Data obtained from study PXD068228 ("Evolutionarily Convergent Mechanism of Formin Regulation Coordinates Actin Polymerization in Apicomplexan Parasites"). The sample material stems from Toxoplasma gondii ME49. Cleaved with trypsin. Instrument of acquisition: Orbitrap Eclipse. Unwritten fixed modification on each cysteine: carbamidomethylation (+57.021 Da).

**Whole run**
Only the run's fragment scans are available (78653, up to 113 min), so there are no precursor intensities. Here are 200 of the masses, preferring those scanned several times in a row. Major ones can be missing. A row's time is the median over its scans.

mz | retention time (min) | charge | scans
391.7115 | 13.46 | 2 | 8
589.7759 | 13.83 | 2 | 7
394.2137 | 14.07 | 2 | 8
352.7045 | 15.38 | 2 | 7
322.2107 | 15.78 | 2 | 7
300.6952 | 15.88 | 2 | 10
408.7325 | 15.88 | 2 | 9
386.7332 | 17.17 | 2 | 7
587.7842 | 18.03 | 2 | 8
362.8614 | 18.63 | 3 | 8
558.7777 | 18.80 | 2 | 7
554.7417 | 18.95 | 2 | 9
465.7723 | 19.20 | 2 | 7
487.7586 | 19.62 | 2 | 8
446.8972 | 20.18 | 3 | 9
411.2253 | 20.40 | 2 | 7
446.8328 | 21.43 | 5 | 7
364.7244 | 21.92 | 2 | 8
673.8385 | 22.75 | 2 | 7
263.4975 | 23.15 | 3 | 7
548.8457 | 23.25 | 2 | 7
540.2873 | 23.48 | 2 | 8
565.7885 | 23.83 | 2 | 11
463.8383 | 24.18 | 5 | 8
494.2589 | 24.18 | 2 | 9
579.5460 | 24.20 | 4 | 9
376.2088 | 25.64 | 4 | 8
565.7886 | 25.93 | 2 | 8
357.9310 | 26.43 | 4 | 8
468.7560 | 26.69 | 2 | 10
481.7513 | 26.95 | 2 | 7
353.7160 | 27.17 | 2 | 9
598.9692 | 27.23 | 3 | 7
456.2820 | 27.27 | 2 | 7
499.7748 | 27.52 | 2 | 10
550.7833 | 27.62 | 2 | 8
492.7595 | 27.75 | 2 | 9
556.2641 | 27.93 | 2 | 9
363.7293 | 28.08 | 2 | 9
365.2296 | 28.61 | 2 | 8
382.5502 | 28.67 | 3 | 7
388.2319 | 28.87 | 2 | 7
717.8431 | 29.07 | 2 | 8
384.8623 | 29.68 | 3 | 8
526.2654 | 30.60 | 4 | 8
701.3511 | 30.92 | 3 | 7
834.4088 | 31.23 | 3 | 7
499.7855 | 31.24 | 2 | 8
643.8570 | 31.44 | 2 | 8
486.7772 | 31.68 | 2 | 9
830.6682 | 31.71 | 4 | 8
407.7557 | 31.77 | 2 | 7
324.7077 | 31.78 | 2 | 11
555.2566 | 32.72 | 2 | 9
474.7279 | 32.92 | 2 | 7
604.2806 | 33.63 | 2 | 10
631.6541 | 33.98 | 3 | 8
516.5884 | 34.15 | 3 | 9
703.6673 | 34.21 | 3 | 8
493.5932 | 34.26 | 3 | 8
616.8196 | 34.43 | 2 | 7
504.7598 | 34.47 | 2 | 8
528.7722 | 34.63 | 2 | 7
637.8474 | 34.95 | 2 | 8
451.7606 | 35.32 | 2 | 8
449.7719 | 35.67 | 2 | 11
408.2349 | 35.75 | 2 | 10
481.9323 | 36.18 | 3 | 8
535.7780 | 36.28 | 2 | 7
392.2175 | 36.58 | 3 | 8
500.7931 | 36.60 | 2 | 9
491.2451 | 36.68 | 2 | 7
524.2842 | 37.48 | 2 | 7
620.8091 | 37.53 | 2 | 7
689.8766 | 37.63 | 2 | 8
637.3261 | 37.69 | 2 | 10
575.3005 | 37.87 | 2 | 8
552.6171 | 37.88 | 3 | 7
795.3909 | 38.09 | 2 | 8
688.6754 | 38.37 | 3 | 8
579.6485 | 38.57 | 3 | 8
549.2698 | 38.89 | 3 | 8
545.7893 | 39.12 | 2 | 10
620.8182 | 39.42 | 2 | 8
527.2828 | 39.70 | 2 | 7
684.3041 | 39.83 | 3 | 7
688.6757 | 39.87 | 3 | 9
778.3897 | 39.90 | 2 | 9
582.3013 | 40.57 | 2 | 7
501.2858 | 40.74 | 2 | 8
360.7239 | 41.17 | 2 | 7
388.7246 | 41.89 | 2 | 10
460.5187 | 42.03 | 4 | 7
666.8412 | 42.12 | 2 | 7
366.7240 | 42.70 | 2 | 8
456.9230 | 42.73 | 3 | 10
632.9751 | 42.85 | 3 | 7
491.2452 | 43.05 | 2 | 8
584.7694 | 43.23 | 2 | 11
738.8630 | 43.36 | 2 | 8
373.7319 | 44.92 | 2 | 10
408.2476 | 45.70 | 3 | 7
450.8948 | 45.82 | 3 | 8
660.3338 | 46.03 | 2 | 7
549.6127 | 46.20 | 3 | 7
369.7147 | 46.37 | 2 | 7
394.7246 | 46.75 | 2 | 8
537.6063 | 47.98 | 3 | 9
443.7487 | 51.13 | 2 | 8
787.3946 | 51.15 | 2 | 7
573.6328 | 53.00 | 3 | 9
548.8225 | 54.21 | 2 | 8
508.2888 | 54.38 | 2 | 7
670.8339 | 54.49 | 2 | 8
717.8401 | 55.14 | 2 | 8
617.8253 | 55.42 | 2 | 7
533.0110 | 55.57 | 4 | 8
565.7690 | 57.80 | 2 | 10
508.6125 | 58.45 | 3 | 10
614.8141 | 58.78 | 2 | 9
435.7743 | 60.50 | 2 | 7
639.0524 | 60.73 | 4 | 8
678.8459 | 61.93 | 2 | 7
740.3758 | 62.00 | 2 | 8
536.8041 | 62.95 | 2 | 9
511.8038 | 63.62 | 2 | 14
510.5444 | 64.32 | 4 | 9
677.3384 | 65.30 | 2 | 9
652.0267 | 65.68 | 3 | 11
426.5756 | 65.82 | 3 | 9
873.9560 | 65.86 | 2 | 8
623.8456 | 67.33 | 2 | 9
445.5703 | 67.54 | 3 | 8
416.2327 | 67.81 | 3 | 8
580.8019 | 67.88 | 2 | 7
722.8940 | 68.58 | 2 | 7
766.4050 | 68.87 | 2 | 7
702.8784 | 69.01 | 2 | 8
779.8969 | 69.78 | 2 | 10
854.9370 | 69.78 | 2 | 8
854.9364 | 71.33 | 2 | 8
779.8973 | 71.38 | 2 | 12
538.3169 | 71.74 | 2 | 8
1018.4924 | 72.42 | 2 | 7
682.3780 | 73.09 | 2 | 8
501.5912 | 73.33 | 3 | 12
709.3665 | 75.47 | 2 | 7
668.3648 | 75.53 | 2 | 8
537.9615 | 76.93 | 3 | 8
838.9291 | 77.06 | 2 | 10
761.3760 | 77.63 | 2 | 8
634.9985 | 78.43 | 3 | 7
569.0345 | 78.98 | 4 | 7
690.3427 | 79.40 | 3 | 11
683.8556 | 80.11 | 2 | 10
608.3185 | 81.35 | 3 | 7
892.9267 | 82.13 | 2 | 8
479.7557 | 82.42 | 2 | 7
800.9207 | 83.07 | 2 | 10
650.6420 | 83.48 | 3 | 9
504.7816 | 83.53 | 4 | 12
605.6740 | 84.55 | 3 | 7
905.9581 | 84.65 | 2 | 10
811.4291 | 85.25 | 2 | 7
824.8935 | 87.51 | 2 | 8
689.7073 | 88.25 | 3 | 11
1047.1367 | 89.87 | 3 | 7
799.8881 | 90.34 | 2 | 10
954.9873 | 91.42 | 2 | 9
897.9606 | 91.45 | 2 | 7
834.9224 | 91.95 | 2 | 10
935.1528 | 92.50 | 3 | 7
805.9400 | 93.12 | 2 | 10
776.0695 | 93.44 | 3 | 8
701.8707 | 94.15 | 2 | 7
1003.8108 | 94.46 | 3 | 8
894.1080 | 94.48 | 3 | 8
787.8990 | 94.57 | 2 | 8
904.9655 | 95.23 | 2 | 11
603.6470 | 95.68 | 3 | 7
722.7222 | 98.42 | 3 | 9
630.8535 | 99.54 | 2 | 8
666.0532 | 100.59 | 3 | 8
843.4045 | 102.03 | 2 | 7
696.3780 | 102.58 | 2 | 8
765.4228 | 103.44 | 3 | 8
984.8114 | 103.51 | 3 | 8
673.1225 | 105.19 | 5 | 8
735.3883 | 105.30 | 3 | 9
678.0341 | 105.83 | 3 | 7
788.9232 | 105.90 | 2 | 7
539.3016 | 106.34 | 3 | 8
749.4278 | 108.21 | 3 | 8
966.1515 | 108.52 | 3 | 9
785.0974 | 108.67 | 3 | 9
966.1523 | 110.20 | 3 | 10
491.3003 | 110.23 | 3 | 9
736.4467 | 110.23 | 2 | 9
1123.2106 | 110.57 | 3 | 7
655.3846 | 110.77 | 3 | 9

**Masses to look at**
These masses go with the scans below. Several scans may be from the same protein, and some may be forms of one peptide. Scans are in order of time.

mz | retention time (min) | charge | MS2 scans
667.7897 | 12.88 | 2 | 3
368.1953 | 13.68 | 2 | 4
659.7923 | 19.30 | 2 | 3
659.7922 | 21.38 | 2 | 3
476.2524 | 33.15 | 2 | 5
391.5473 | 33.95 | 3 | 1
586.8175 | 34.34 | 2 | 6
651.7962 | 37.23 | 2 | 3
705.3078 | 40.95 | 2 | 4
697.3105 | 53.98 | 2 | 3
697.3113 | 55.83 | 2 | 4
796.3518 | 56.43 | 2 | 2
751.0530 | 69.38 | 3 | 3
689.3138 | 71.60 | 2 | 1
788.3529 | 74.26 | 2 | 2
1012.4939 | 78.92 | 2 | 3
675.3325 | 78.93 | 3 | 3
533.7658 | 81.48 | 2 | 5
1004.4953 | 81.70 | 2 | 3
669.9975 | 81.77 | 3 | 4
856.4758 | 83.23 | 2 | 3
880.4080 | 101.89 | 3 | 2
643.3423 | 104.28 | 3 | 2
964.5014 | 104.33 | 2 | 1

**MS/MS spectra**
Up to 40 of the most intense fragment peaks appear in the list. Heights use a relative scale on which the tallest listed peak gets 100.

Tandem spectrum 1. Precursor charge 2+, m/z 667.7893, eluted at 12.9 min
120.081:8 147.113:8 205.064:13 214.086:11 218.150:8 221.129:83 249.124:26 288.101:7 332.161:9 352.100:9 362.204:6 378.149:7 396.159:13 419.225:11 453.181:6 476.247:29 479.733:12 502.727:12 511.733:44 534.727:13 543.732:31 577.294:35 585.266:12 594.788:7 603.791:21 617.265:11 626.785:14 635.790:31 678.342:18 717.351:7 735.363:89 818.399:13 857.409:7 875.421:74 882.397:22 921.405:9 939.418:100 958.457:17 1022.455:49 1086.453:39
Fragment ions: imm. F 120.081; y1 147.113; int M[+15.9949]G 205.064; y2 218.150; a2 221.129; b2 249.124; b3-64 332.161; int M[+15.9949]GM[+15.9949] 352.100; y4 362.204; b3-18 378.149; b3 396.159; y5 419.225; b4 453.181; y6 476.247; y12-64^2 511.733; y12-18^2 534.727; y12^2 543.732; y7 577.294; y13-64^2 585.266; y13^2 617.265; precursor-64^2 635.790; y8 678.342; y9-18 717.351; y9 735.363; y10-64 818.399; y11-64 875.421; y10 882.397; y11-18 921.405; y11 939.418; y12-64 1022.455; y12 1086.453
Match: TFM[+15.9949]GM[+15.9949]GTTGGGSAK
Match confidence: 99%
Protein: Phosphate carrier, putative (TGME49_278990, A0A125YTR3)

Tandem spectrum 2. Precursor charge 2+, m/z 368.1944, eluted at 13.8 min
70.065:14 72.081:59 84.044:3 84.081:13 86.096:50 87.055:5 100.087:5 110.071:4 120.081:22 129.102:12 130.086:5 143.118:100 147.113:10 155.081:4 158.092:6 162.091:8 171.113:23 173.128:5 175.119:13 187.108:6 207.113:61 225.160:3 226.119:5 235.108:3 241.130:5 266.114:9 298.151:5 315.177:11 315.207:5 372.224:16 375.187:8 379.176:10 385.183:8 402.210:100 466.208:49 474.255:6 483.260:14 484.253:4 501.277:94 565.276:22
Fragment ions: imm. V 72.081; imm. L/I 86.096; a2 143.118; y1-17 158.092; b2 171.113; y1 175.119; int VS 187.108; y3-64 315.177; y3 379.176; y4-64 402.210; y4 466.208; y5-64 501.277; y5 565.276
Match: GLVSGM[+15.9949]R
Match confidence: 99%
Protein: Phosphate carrier, putative (TGME49_278990, A0A125YTR3)

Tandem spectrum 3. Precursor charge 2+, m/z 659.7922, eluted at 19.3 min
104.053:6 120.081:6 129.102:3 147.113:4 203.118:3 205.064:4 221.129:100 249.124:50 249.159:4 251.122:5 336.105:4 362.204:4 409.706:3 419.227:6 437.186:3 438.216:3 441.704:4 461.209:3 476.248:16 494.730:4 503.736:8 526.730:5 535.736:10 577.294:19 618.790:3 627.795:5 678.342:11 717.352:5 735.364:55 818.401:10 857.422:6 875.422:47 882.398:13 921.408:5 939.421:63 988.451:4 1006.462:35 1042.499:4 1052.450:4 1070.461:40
Relative to scan 1, the neutral mass is about 15.99 Da lighter. Recurring here: scan 1's y4, y5, y6, y7, y8, y9, y10 and y11. Moved by the same mass, divided by the ion's charge: scan 1's b4 to 437.186, y12 to 1070.461, y12^2 to 535.736.
Fragment ions: imm. M 104.053; imm. F 120.081; y1-18 129.102; y1 147.113; int GM[+15.9949] 205.064; a2 221.129; b2 249.124; int MGM[+15.9949] 336.105; y4 362.204; y10-64^2 409.706; y5 419.227; b4 437.186; y10^2 441.704; y11-18^2 461.209; y6 476.248; y12-64^2 503.736; y12-18^2 526.730; y12^2 535.736; y7 577.294; precursor-64^2 627.795; y8 678.342; y9-18 717.352; y9 735.364; y10-64 818.401; y11-64 875.422; y10 882.398; y11-18 921.408; y11 939.421; y12-64 1006.462; y12-18 1052.450; y12 1070.461
Match: TFMGM[+15.9949]GTTGGGSAK
Match confidence: 99%
Protein: Phosphate carrier, putative (TGME49_278990, A0A125YTR3)

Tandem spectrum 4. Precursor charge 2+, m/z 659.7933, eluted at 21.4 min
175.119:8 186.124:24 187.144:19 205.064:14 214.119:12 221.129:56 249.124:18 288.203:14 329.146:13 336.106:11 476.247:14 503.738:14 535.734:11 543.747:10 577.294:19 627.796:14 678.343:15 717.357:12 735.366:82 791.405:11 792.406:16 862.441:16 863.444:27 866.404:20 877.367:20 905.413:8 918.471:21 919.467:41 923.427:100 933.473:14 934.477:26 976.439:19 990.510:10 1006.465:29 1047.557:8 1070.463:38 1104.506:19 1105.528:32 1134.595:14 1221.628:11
The same precursor as scan 3, but 2 min later. A modification may sit on another residue here, which would move the fragments between the two sites. Shared peaks include scan 3's b2, y6, y7, y8, y9, y12 and y12^2.
Fragment ions: int M[+15.9949]G 205.064; a2 221.129; b2 249.124; int M[+15.9949]GM 336.106; y6 476.247; y12-64^2 503.738; y12^2 535.734; y7 577.294; precursor-64^2 627.796; y8 678.343; y9-18 717.357; y9 735.366; y10 866.404; y11-18 905.413; y11 923.427; y12-64 1006.465; y12 1070.463
Match: TFM[+15.9949]GMGTTGGGSAK
Match confidence: 99%
Protein: Phosphate carrier, putative (TGME49_278990, A0A125YTR3)

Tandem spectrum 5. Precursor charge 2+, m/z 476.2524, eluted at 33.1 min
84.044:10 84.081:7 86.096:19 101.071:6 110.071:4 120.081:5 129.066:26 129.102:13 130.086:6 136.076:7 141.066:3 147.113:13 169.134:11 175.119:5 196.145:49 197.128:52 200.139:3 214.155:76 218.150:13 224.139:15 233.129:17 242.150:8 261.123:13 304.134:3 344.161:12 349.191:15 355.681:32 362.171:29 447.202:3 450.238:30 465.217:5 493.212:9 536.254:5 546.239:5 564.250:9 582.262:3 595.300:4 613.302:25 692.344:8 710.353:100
Fragment ions: imm. Q-17 84.044; imm. K-17 84.081; imm. L/I 86.096; a1 101.071; y1-18 129.102; y1-17 130.086; imm. Y 136.076; y1 147.113; y2-18 200.139; a2 214.155; y2 218.150; b2-18 224.139; int PY-28 233.129; b2 242.150; int PY 261.123; int TMA 304.134; int PYT-18 344.161; y3 349.191; y6^2 355.681; int PYT 362.171; y4 450.238; int PYTM 493.212; int PYTMA 564.250; y5 613.302; y6-18 692.344; y6 710.353
Match: QIPYTMAK
Match confidence: 99%
Protein: Phosphate carrier, putative (TGME49_278990, A0A125YTR3)

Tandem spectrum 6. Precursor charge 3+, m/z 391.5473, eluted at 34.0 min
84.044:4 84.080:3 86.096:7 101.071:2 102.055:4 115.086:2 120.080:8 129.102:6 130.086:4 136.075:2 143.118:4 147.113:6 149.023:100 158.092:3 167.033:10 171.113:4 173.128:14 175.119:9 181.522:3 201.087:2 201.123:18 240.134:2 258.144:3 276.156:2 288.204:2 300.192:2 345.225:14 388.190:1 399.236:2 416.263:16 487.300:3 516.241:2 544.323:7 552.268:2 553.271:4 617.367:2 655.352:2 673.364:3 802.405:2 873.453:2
Fragment ions: imm. E-18 84.044; imm. L/I 86.096; imm. E 102.055; y1-17 158.092; a2 173.128; y1 175.119; b2 201.123; y2 288.204; b3 300.192; y3 345.225; y4-17 399.236; y4 416.263; y5 487.300; y6 544.323; y7-18 655.352; y7 673.364; y8 802.405; y9 873.453
Match: TVVAEEGAAGLR
Match confidence: 99%
Protein: Phosphate carrier, putative (TGME49_278990, A0A125YTR3)

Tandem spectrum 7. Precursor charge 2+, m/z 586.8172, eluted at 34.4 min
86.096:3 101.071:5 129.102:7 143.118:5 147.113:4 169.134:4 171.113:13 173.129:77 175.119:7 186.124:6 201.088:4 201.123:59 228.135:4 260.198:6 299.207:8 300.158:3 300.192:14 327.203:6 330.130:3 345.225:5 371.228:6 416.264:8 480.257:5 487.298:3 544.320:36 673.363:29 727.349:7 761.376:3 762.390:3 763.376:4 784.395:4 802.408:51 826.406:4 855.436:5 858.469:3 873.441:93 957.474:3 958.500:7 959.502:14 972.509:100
The same neutral mass as scan 6, at another charge and at about the same time. The peaks in common include that scan's y1, y3, y4, y5, y6, y7, y8 and y9.
Fragment ions: imm. L/I 86.096; int VA-28 143.118; int VA 171.113; a2 173.129; y1 175.119; int AE 201.088; b2 201.123; int VAE 300.158; b3 300.192; int AEE 330.130; y3 345.225; b4 371.228; y4 416.264; y5 487.298; y6 544.320; y7 673.363; y8-18 784.395; y8 802.408; y9-18 855.436; y9 873.441; y10 972.509
Match: TVVAEEGAAGLR
Match confidence: 99%
Protein: Phosphate carrier, putative (TGME49_278990, A0A125YTR3)

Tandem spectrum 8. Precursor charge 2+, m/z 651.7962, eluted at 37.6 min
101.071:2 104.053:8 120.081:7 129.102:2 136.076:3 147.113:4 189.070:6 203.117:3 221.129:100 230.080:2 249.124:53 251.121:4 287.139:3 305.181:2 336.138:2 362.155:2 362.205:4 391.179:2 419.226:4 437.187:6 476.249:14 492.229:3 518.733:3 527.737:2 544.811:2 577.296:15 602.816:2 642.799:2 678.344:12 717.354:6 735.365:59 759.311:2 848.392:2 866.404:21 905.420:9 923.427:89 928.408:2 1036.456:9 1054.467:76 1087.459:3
Compared with scan 3, this peptide measures about 15.99 Da lighter. Shared peaks include scan 3's b4, y1, y4, y5, y6, y7, y8 and y9. Moved by the same mass, divided by the ion's charge: scan 3's y10 to 866.404, y11 to 923.427, y12 to 1054.467, y12^2 to 527.737.
Fragment ions: imm. M 104.053; imm. F 120.081; y1-18 129.102; y1 147.113; int MG 189.070; a2 221.129; b2 249.124; y3 305.181; int FMG 336.138; b3-18 362.155; y4 362.205; y5 419.226; b4 437.187; y6 476.249; y12-18^2 518.733; y12^2 527.737; y7 577.296; y8 678.344; y9-18 717.354; y9 735.365; y10-18 848.392; y10 866.404; y11-18 905.420; y11 923.427; y12-18 1036.456; y12 1054.467
Match: TFMGMGTTGGGSAK
Match confidence: 99%
Protein: Phosphate carrier, putative (TGME49_278990, A0A125YTR3)

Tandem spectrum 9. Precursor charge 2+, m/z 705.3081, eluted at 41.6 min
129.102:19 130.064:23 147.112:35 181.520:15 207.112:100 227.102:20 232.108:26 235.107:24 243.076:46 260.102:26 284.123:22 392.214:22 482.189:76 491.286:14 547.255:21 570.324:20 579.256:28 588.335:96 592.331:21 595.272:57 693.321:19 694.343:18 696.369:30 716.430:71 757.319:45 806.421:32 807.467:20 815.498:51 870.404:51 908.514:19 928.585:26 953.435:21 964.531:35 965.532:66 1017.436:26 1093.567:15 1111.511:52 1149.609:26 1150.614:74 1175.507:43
Fragment ions: y1-18 129.102; y1 147.112; a2 207.112; b2 235.107; y10-18^2 579.256; y6-64 693.321; y6 757.319; y7 870.404; y8-64 953.435; y8 1017.436; y10-64 1111.511; y10 1175.507
Match: SFGTM[+15.9949]INEM[+15.9949]GYK
Match confidence: 90%
Protein: Phosphate carrier, putative (TGME49_278990, A0A125YTR3)

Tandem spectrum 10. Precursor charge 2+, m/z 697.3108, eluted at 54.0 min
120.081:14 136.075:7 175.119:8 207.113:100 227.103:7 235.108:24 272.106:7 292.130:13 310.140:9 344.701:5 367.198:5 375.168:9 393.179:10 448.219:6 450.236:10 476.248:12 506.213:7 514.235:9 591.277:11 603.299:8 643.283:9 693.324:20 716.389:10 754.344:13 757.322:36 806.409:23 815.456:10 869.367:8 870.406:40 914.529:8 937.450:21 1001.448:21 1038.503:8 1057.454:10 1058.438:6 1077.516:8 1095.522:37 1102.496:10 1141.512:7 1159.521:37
Compared with scan 9, this peptide measures about 15.99 Da lighter. Recurring here: that scan's b2, y6 and y7. Shifted by that mass: that scan's y8 to 1001.448, y10 to 1159.521.
Fragment ions: imm. F 120.081; imm. Y 136.075; a2 207.113; b2 235.108; b3 292.130; y3 367.198; b4-18 375.168; b4 393.179; y4-64 450.236; b5-18 506.213; y4 514.235; y5 643.283; y6-64 693.324; y6 757.322; y7-64 806.409; y7 870.406; y8-64 937.450; y8 1001.448; y9-64 1038.503; y10-64 1095.522; y9 1102.496; y10-18 1141.512; y10 1159.521
Match: SFGTMINEM[+15.9949]GYK
Match confidence: 99%
Protein: Phosphate carrier, putative (TGME49_278990, A0A125YTR3)

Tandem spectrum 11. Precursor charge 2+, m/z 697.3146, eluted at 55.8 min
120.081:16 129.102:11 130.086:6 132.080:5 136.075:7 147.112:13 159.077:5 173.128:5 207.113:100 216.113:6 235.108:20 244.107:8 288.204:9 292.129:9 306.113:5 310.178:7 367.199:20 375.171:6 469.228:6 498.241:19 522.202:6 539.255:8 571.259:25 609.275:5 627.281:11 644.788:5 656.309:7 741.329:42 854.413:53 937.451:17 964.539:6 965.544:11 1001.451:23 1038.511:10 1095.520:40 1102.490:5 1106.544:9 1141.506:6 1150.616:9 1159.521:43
Same precursor as scan 10, but 2 min later. A modification may sit on another residue here, which would move the fragments between the two sites. The peaks in common include scan 10's b2, b3, y3, y8, y9 and y10.
Fragment ions: imm. F 120.081; y1-18 129.102; y1-17 130.086; imm. Y 136.075; y1 147.112; int GT 159.077; a2 207.113; b2 235.108; b3 292.129; int GTM[+15.9949] 306.113; y2 310.178; y3 367.199; b4-18 375.171; y4 498.241; b5-18 522.202; y10-18^2 571.259; y5-18 609.275; y5 627.281; y11-18^2 644.788; y6 741.329; y7 854.413; y8-64 937.451; y8 1001.451; y10-64 1095.520; y9 1102.490; y10-18 1141.506; y10 1159.521
Match: SFGTM[+15.9949]INEMGYK
Match confidence: 90%
Protein: Phosphate carrier, putative (TGME49_278990, A0A125YTR3)

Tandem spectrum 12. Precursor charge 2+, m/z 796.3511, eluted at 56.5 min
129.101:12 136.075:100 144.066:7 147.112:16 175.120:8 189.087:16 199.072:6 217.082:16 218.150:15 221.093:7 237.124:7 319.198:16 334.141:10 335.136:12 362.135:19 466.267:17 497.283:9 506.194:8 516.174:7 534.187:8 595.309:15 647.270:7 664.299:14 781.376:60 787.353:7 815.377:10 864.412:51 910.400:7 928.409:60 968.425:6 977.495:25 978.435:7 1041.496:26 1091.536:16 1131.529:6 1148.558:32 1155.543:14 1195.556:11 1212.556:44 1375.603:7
Fragment ions: y1-18 129.101; imm. Y 136.075; y1 147.112; a2 189.087; b2-18 199.072; b2 217.082; y2 218.150; int YG 221.093; y3 319.198; int YGN 335.136; b3-18 362.135; y4 466.267; b5-17 534.187; y5 595.309; b6-17 647.270; b6 664.299; y7 781.376; precursor-18^2 787.353; y8-64 864.412; y8-18 910.400; y8 928.409; y9-64 977.495; y9 1041.496; y10-64 1091.536; y11-64 1148.558; y10 1155.543; y11 1212.556; y12 1375.603
Match: DTYGNLM[+15.9949]GEEFTAK
Match confidence: 99%
Protein: Phosphate carrier, putative (TGME49_278990, A0A125YTR3)

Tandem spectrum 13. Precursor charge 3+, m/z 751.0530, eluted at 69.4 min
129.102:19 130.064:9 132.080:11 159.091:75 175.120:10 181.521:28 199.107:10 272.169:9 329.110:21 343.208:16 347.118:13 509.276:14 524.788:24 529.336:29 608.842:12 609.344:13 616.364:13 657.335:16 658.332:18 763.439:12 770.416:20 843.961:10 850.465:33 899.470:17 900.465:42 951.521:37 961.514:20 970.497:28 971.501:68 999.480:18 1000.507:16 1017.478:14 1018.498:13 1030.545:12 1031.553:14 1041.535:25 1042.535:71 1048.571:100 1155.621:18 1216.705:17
Fragment ions: y1-18 129.102; imm. W 159.091; y10^2 524.788; y5 529.336; y6 616.364; y7 763.439; y8 850.465; y9 951.521; y10-18 1030.545; y10-17 1031.553; y10 1048.571
Match: VKM[+15.9949]QTSPAGTWPTSFSPALTK
Match confidence: 90%
Protein: Phosphate carrier, putative (TGME49_278990, A0A125YTR3)
Probable co-eluting peptide: DSGSLAAELQADAPR [z=2] - y1 175.120; y3 343.208; b4 347.118; y6 657.335; y7 770.416; y9 970.497; y10 1041.535

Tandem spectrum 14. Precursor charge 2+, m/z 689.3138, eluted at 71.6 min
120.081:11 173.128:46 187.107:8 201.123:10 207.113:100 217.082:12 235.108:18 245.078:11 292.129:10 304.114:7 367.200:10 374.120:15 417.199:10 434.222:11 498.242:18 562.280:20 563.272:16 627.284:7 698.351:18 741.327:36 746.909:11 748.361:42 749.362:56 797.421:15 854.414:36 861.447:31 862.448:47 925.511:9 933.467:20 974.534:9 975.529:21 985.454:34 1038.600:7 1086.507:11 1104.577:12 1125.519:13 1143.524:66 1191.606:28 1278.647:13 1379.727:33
Against scan 10, this peptide measures about 15.99 Da lighter. Recurring here: scan 10's b2, b3 and y3. Shifted by that mass: scan 10's y4 to 498.242, y5 to 627.284, y6 to 741.327, y7 to 854.414, y8 to 985.454.
Fragment ions: imm. F 120.081; a2 207.113; b2 235.108; b3 292.129; y3 367.200; y4 498.242; y5 627.284; y6 741.327; y7 854.414; y8 985.454; y9 1086.507; y10-18 1125.519; y10 1143.524
Match: SFGTMINEMGYK
Match confidence: 99%
Protein: Phosphate carrier, putative (TGME49_278990, A0A125YTR3)
Probable co-eluting peptide: VSSELLWQCVR [z=2] - b2 187.107; y3 434.222; y4 562.280; y5 748.361; y6 861.447; y7 974.534

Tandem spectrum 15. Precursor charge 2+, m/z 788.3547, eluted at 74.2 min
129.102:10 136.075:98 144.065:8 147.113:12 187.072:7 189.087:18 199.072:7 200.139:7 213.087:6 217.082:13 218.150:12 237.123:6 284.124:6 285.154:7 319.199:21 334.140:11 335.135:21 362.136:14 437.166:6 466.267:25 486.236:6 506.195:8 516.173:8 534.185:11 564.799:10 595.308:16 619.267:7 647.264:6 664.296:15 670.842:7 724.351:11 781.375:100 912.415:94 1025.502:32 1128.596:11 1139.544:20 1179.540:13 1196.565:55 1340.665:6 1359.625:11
Relative to scan 12, the neutral mass is about 15.99 Da lighter. The peaks in common include that scan's b2, b6, y1, y2, y3, y4, y5 and y7. Moved by the same mass: scan 12's y8 to 912.415, y9 to 1025.502, y10 to 1139.544, y11 to 1196.565, y12 to 1359.625.
Fragment ions: y1-18 129.102; imm. Y 136.075; y1 147.113; int GE 187.072; a2 189.087; b2-18 199.072; y2-18 200.139; b2 217.082; y2 218.150; int GNL 285.154; y3 319.199; int YGN 335.135; b3-18 362.136; b4 437.166; y4 466.267; b5-17 534.185; y5 595.308; b6-17 647.264; b6 664.296; y6 724.351; y7 781.375; y8 912.415; y9 1025.502; y10 1139.544; y11-17 1179.540; y11 1196.565; y12 1359.625
Match: DTYGNLMGEEFTAK
Match confidence: 99%
Protein: Phosphate carrier, putative (TGME49_278990, A0A125YTR3)

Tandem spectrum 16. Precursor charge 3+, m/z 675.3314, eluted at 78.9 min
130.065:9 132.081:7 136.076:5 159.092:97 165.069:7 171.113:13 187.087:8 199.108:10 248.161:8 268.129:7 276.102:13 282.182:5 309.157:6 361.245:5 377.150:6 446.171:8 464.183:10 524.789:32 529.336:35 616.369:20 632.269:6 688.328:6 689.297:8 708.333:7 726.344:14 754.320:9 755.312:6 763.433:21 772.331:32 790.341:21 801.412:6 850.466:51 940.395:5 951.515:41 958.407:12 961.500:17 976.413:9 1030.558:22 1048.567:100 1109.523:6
Compared with scan 13, the neutral mass is about 227.16 Da lighter. The peaks in common include that scan's y5, y6, y7, y8, y9, y10 and y10^2.
Fragment ions: imm. W 159.092; int PT-28 171.113; int PT 199.108; y2 248.161; b2 276.102; int PAL 282.182; y3 361.245; b3 377.150; b4-18 446.171; b4 464.183; y10^2 524.789; y5 529.336; y6 616.369; b6 632.269; b7 689.297; b8-64 726.344; y7 763.433; b8-18 772.331; b8 790.341; y8 850.466; y9 951.515; b9-18 958.407; b9 976.413; y10-18 1030.558; y10 1048.567
Match: M[+15.9949]QTSPAGTWPTSFSPALTK
Match confidence: 99%
Protein: Phosphate carrier, putative (TGME49_278990, A0A125YTR3)

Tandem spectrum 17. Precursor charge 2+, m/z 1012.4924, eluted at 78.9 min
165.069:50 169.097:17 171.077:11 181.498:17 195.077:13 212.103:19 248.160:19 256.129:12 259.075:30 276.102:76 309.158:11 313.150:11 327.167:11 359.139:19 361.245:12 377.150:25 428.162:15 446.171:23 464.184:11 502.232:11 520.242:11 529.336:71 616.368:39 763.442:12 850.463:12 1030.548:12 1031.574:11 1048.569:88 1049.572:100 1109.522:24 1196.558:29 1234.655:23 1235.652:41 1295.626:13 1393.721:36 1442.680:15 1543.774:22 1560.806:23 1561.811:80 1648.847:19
The same neutral mass as scan 16, at another charge and at about the same time. The peaks in common include scan 16's b4, y2, y3, y5, y6, y7, y8 and y10.
Fragment ions: int PA 169.097; b2-64 212.103; y2 248.160; int SPA 256.129; b2-17 259.075; b2 276.102; b3-64 313.150; int PAGT 327.167; b3-18 359.139; y3 361.245; b3 377.150; b4-18 446.171; b4 464.184; int PTSFS 520.242; y5 529.336; y6 616.368; y7 763.442; y8 850.463; y10-18 1030.548; y10 1048.569; y10 M+1 1049.572; y11 1234.655; y15-17 1543.774; y15 1560.806
Match: M[+15.9949]QTSPAGTWPTSFSPALTK
Match confidence: 99%
Protein: Phosphate carrier, putative (TGME49_278990, A0A125YTR3)

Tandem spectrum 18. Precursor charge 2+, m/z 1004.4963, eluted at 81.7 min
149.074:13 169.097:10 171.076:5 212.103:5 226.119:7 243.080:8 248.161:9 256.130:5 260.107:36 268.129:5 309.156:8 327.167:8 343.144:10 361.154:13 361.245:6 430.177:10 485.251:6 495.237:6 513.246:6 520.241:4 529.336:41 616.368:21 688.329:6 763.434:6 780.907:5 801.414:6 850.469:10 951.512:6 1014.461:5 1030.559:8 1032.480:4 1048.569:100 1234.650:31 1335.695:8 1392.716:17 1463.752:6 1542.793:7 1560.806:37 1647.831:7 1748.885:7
Compared with scan 17, this peptide measures about 15.99 Da lighter. Shared peaks include scan 17's y3, y5, y6, y7, y8, y10, y11 and y15. Shifted by that mass: scan 17's b2 to 260.107, b3 to 361.154.
Fragment ions: int PA 169.097; int PAG 226.119; b2-17 243.080; y2 248.161; int SPA 256.130; b2 260.107; int PAGT 327.167; b3-18 343.144; b3 361.154; y3 361.245; b4-18 430.177; int PAGTW 513.246; int PTSFS 520.241; y5 529.336; y6 616.368; y7 763.434; y15^2 780.907; y8 850.469; y9 951.512; y10-18 1030.559; y10 1048.569; y11 1234.650; y12 1335.695; y13 1392.716; y14 1463.752; y15-18 1542.793; y15 1560.806; y16 1647.831; y17 1748.885
Match: MQTSPAGTWPTSFSPALTK
Match confidence: 99%
Protein: Phosphate carrier, putative (TGME49_278990, A0A125YTR3)

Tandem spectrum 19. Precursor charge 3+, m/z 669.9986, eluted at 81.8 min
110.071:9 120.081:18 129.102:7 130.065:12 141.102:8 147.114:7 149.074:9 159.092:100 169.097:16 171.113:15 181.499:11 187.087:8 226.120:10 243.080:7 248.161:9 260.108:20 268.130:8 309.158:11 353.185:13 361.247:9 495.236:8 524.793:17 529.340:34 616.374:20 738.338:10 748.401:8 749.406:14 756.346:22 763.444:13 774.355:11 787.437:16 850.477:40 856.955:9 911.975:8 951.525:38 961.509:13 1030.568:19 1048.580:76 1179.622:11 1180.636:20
Same neutral mass as scan 18, in a different charge state and at about the same time. Recurring here: scan 18's y2, y3, y5, y6, y7, y8, y9 and y10.
Fragment ions: imm. F 120.081; int PA-28 141.102; y1 147.114; imm. W 159.092; int PA 169.097; int PAG 226.120; b2-17 243.080; y2 248.161; b2 260.108; y3 361.247; y10^2 524.793; y5 529.340; y6 616.374; b8-18 756.346; y7 763.444; b8 774.355; y8 850.477; y9 951.525; y10-18 1030.568; y10 1048.580
Match: MQTSPAGTWPTSFSPALTK
Match confidence: 99%
Protein: Phosphate carrier, putative (TGME49_278990, A0A125YTR3)

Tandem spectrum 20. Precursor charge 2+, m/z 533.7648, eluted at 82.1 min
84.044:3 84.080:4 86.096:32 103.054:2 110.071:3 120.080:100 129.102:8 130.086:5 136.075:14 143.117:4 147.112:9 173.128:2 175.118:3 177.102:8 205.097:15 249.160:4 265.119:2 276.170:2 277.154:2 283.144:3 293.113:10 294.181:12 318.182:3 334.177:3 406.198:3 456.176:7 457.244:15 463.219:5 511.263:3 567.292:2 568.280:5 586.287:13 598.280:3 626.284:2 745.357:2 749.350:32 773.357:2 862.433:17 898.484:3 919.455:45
Fragment ions: imm. E-18 84.044; imm. K-17 84.080; imm. L/I 86.096; imm. F 120.080; y1-18 129.102; y1-17 130.086; imm. Y 136.075; y1 147.112; a2 177.102; b2 205.097; int YE-28 265.119; y2-18 276.170; y2-17 277.154; int YE 293.113; y2 294.181; b3 318.182; int GLY 334.177; int LYE 406.198; int YEY 456.176; y3 457.244; int GLYE 463.219; y4-18 568.280; y4 586.287; a6 745.357; y5 749.350; b6 773.357; y6 862.433; y7 919.455
Match: FGLYEYFK
Match confidence: 99%
Protein: Phosphate carrier, putative (TGME49_278990, A0A125YTR3)

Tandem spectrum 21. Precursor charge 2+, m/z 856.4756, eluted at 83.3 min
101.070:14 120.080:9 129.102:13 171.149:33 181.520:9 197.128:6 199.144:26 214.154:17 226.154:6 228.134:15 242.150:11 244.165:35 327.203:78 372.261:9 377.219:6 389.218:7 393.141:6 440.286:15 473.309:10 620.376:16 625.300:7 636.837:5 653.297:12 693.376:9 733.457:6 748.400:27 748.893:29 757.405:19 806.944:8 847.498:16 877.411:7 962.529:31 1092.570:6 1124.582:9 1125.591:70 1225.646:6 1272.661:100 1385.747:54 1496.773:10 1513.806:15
Fragment ions: imm. Q 101.070; imm. F 120.080; y1-18 129.102; a2 171.149; b2 199.144; int QL-28 214.154; y2-18 226.154; int VQ 228.134; int QL 242.150; y2 244.165; b3 327.203; y3 372.261; int FTK 377.219; int QLF 389.218; int YDN 393.141; b4 440.286; y4 473.309; y5 620.376; y10^2 636.837; y11^2 693.376; y6 733.457; y12-18^2 748.400; y12-17^2 748.893; y12^2 757.405; y13^2 806.944; y7 847.498; y8 962.529; b9 1092.570; y9 1125.591; y10 1272.661; y11 1385.747; y12-17 1496.773; y12 1513.806
Match: VVQLFYDNIFTKPK
Match confidence: 99%
Protein: Phosphate carrier, putative (TGME49_278990, A0A125YTR3)

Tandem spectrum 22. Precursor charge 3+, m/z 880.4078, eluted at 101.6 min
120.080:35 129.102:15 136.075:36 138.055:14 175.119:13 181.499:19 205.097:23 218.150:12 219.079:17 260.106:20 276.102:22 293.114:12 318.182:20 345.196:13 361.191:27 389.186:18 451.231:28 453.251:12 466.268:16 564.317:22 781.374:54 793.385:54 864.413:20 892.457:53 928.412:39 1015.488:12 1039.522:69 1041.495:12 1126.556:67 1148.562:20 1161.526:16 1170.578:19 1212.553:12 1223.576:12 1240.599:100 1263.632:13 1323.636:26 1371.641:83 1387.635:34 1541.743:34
Against scan 12, the neutral mass is about 1047.51 Da heavier. Shared peaks include that scan's y2, y4, y7, y8, y9 and y11.
Fragment ions: imm. F 120.080; y1-18 129.102; imm. Y 136.075; b2 205.097; y2 218.150; b3 318.182; y4 466.268; y7 781.374; y8-64 864.413; y8 928.412; y9 1041.495; y11-64 1148.562; y19^2 1161.526; y11 1212.553
Match: FGLYEYFKDTYGNLM[+15.9949]GEEFTAK
Match confidence: 90%
Protein: Phosphate carrier, putative (TGME49_278990, A0A125YTR3)

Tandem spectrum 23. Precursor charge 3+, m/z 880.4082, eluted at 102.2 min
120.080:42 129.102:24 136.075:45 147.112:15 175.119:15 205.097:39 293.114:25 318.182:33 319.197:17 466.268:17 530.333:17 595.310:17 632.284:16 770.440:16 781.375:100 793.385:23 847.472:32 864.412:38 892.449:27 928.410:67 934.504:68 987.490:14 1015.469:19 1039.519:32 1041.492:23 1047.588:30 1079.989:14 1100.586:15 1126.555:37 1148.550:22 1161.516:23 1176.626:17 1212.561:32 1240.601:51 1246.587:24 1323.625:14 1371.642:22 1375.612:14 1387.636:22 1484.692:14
The same precursor as scan 22. Shared peaks include that scan's b2, b3, y4, y7, y8, y9, y11 and y19^2.
Fragment ions: imm. F 120.080; y1-18 129.102; imm. Y 136.075; y1 147.112; b2 205.097; int YE 293.114; b3 318.182; y3 319.197; y4 466.268; y5 595.310; y7 781.375; y8-64 864.412; y8 928.410; y17^2 1015.469; y9 1041.492; y18^2 1079.989; y19^2 1161.516; y11 1212.561; y21^2 1246.587; y12 1375.612; b12 1484.692
Match: FGLYEYFKDTYGNLM[+15.9949]GEEFTAK
Match confidence: 99%
Protein: Phosphate carrier, putative (TGME49_278990, A0A125YTR3)

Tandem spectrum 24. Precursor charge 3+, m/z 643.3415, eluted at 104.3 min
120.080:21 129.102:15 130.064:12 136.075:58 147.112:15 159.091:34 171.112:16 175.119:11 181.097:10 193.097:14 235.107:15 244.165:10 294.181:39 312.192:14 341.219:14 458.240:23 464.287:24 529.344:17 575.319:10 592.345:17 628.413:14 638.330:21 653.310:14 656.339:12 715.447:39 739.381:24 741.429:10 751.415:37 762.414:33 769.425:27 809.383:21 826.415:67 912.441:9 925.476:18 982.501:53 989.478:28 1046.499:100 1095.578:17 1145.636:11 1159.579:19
Fragment ions: imm. F 120.080; y1-18 129.102; imm. Y 136.075; y1 147.112; imm. W 159.091; b2 171.112; y2 294.181; int PTL 312.192; b4 458.240; y4 464.287; y5-17 575.319; y5 592.345; b6-18 638.330; b6 656.339; y6 739.381; a7 741.429; b7-18 751.415; y7-64 762.414; b7 769.425; y7-17 809.383; y7 826.415; y8-64 925.476; y9-64 982.501; y8 989.478; y9 1046.499; y10-64 1095.578; y10 1159.579
Match: LGWTPTLLGYSM[+15.9949]QGLFK
Match confidence: 99%
Protein: Phosphate carrier, putative (TGME49_278990, A0A125YTR3)

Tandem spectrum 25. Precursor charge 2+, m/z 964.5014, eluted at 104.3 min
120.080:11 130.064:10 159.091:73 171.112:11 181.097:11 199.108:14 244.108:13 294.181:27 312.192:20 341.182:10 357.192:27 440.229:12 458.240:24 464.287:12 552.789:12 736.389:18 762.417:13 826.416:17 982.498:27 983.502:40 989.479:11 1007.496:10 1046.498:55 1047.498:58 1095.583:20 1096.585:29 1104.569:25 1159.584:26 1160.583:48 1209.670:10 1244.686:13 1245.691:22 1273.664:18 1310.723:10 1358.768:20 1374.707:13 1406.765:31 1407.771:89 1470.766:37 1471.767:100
Same neutral mass as scan 24, at another charge and at about the same time. Recurring here: that scan's b2, b4, y2, y4, y7, y8, y9 and y10.
Fragment ions: imm. F 120.080; imm. W 159.091; b2 171.112; y2 294.181; int PTL 312.192; b3 357.192; b4-18 440.229; b4 458.240; y4 464.287; y7-64 762.417; y7 826.416; y9-64 982.498; y8 989.479; y9 1046.498; y9 M+1 1047.498; y10-64 1095.583; y10 1159.584; y13-64 1406.765; y13 1470.766
Match: LGWTPTLLGYSM[+15.9949]QGLFK
Match confidence: 99%
Protein: Phosphate carrier, putative (TGME49_278990, A0A125YTR3)

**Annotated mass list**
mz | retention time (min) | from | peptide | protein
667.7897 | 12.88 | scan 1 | TFM[+15.9949]GM[+15.9949]GTTGGGSAK | Phosphate carrier, putative (A0A125YTR3)
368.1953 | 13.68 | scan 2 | GLVSGM[+15.9949]R | Phosphate carrier, putative (A0A125YTR3)
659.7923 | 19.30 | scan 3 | TFMGM[+15.9949]GTTGGGSAK | Phosphate carrier, putative (A0A125YTR3)
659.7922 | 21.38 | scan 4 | TFM[+15.9949]GMGTTGGGSAK | Phosphate carrier, putative (A0A125YTR3)
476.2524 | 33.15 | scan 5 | QIPYTMAK | Phosphate carrier, putative (A0A125YTR3)
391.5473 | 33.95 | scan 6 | TVVAEEGAAGLR | Phosphate carrier, putative (A0A125YTR3)
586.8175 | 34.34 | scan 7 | TVVAEEGAAGLR | Phosphate carrier, putative (A0A125YTR3)
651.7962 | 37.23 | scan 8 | TFMGMGTTGGGSAK | Phosphate carrier, putative (A0A125YTR3)
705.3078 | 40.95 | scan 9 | SFGTM[+15.9949]INEM[+15.9949]GYK | Phosphate carrier, putative (A0A125YTR3)
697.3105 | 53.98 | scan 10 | SFGTMINEM[+15.9949]GYK | Phosphate carrier, putative (A0A125YTR3)
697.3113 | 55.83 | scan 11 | SFGTM[+15.9949]INEMGYK | Phosphate carrier, putative (A0A125YTR3)
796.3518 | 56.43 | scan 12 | DTYGNLM[+15.9949]GEEFTAK | Phosphate carrier, putative (A0A125YTR3)
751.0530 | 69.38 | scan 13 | VKM[+15.9949]QTSPAGTWPTSFSPALTK | Phosphate carrier, putative (A0A125YTR3)
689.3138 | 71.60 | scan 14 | SFGTMINEMGYK | Phosphate carrier, putative (A0A125YTR3)
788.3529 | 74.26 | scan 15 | DTYGNLMGEEFTAK | Phosphate carrier, putative (A0A125YTR3)
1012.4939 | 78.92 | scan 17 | M[+15.9949]QTSPAGTWPTSFSPALTK | Phosphate carrier, putative (A0A125YTR3)
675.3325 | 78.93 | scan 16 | M[+15.9949]QTSPAGTWPTSFSPALTK | Phosphate carrier, putative (A0A125YTR3)
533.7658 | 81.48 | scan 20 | FGLYEYFK | Phosphate carrier, putative (A0A125YTR3)
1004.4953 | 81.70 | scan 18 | MQTSPAGTWPTSFSPALTK | Phosphate carrier, putative (A0A125YTR3)
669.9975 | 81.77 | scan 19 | MQTSPAGTWPTSFSPALTK | Phosphate carrier, putative (A0A125YTR3)
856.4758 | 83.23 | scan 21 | VVQLFYDNIFTKPK | Phosphate carrier, putative (A0A125YTR3)
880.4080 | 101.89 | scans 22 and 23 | FGLYEYFKDTYGNLM[+15.9949]GEEFTAK | Phosphate carrier, putative (A0A125YTR3)
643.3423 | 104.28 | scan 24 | LGWTPTLLGYSM[+15.9949]QGLFK | Phosphate carrier, putative (A0A125YTR3)
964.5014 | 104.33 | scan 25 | LGWTPTLLGYSM[+15.9949]QGLFK | Phosphate carrier, putative (A0A125YTR3)

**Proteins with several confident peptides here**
- Scans 1, 2, 3, 4, 5, 6, 7, 8, 9, 10, 11, 12, 13, 14, 15, 16, 17, 18, 19, 20, 21, 22, 23, 24 and 25: 12 peptides of Phosphate carrier, putative (TGME49_278990, A0A125YTR3). These scans cover residues 223-280, 309-329, 351-358, 365-378, 424-435 and 465-478 of its 479 residues.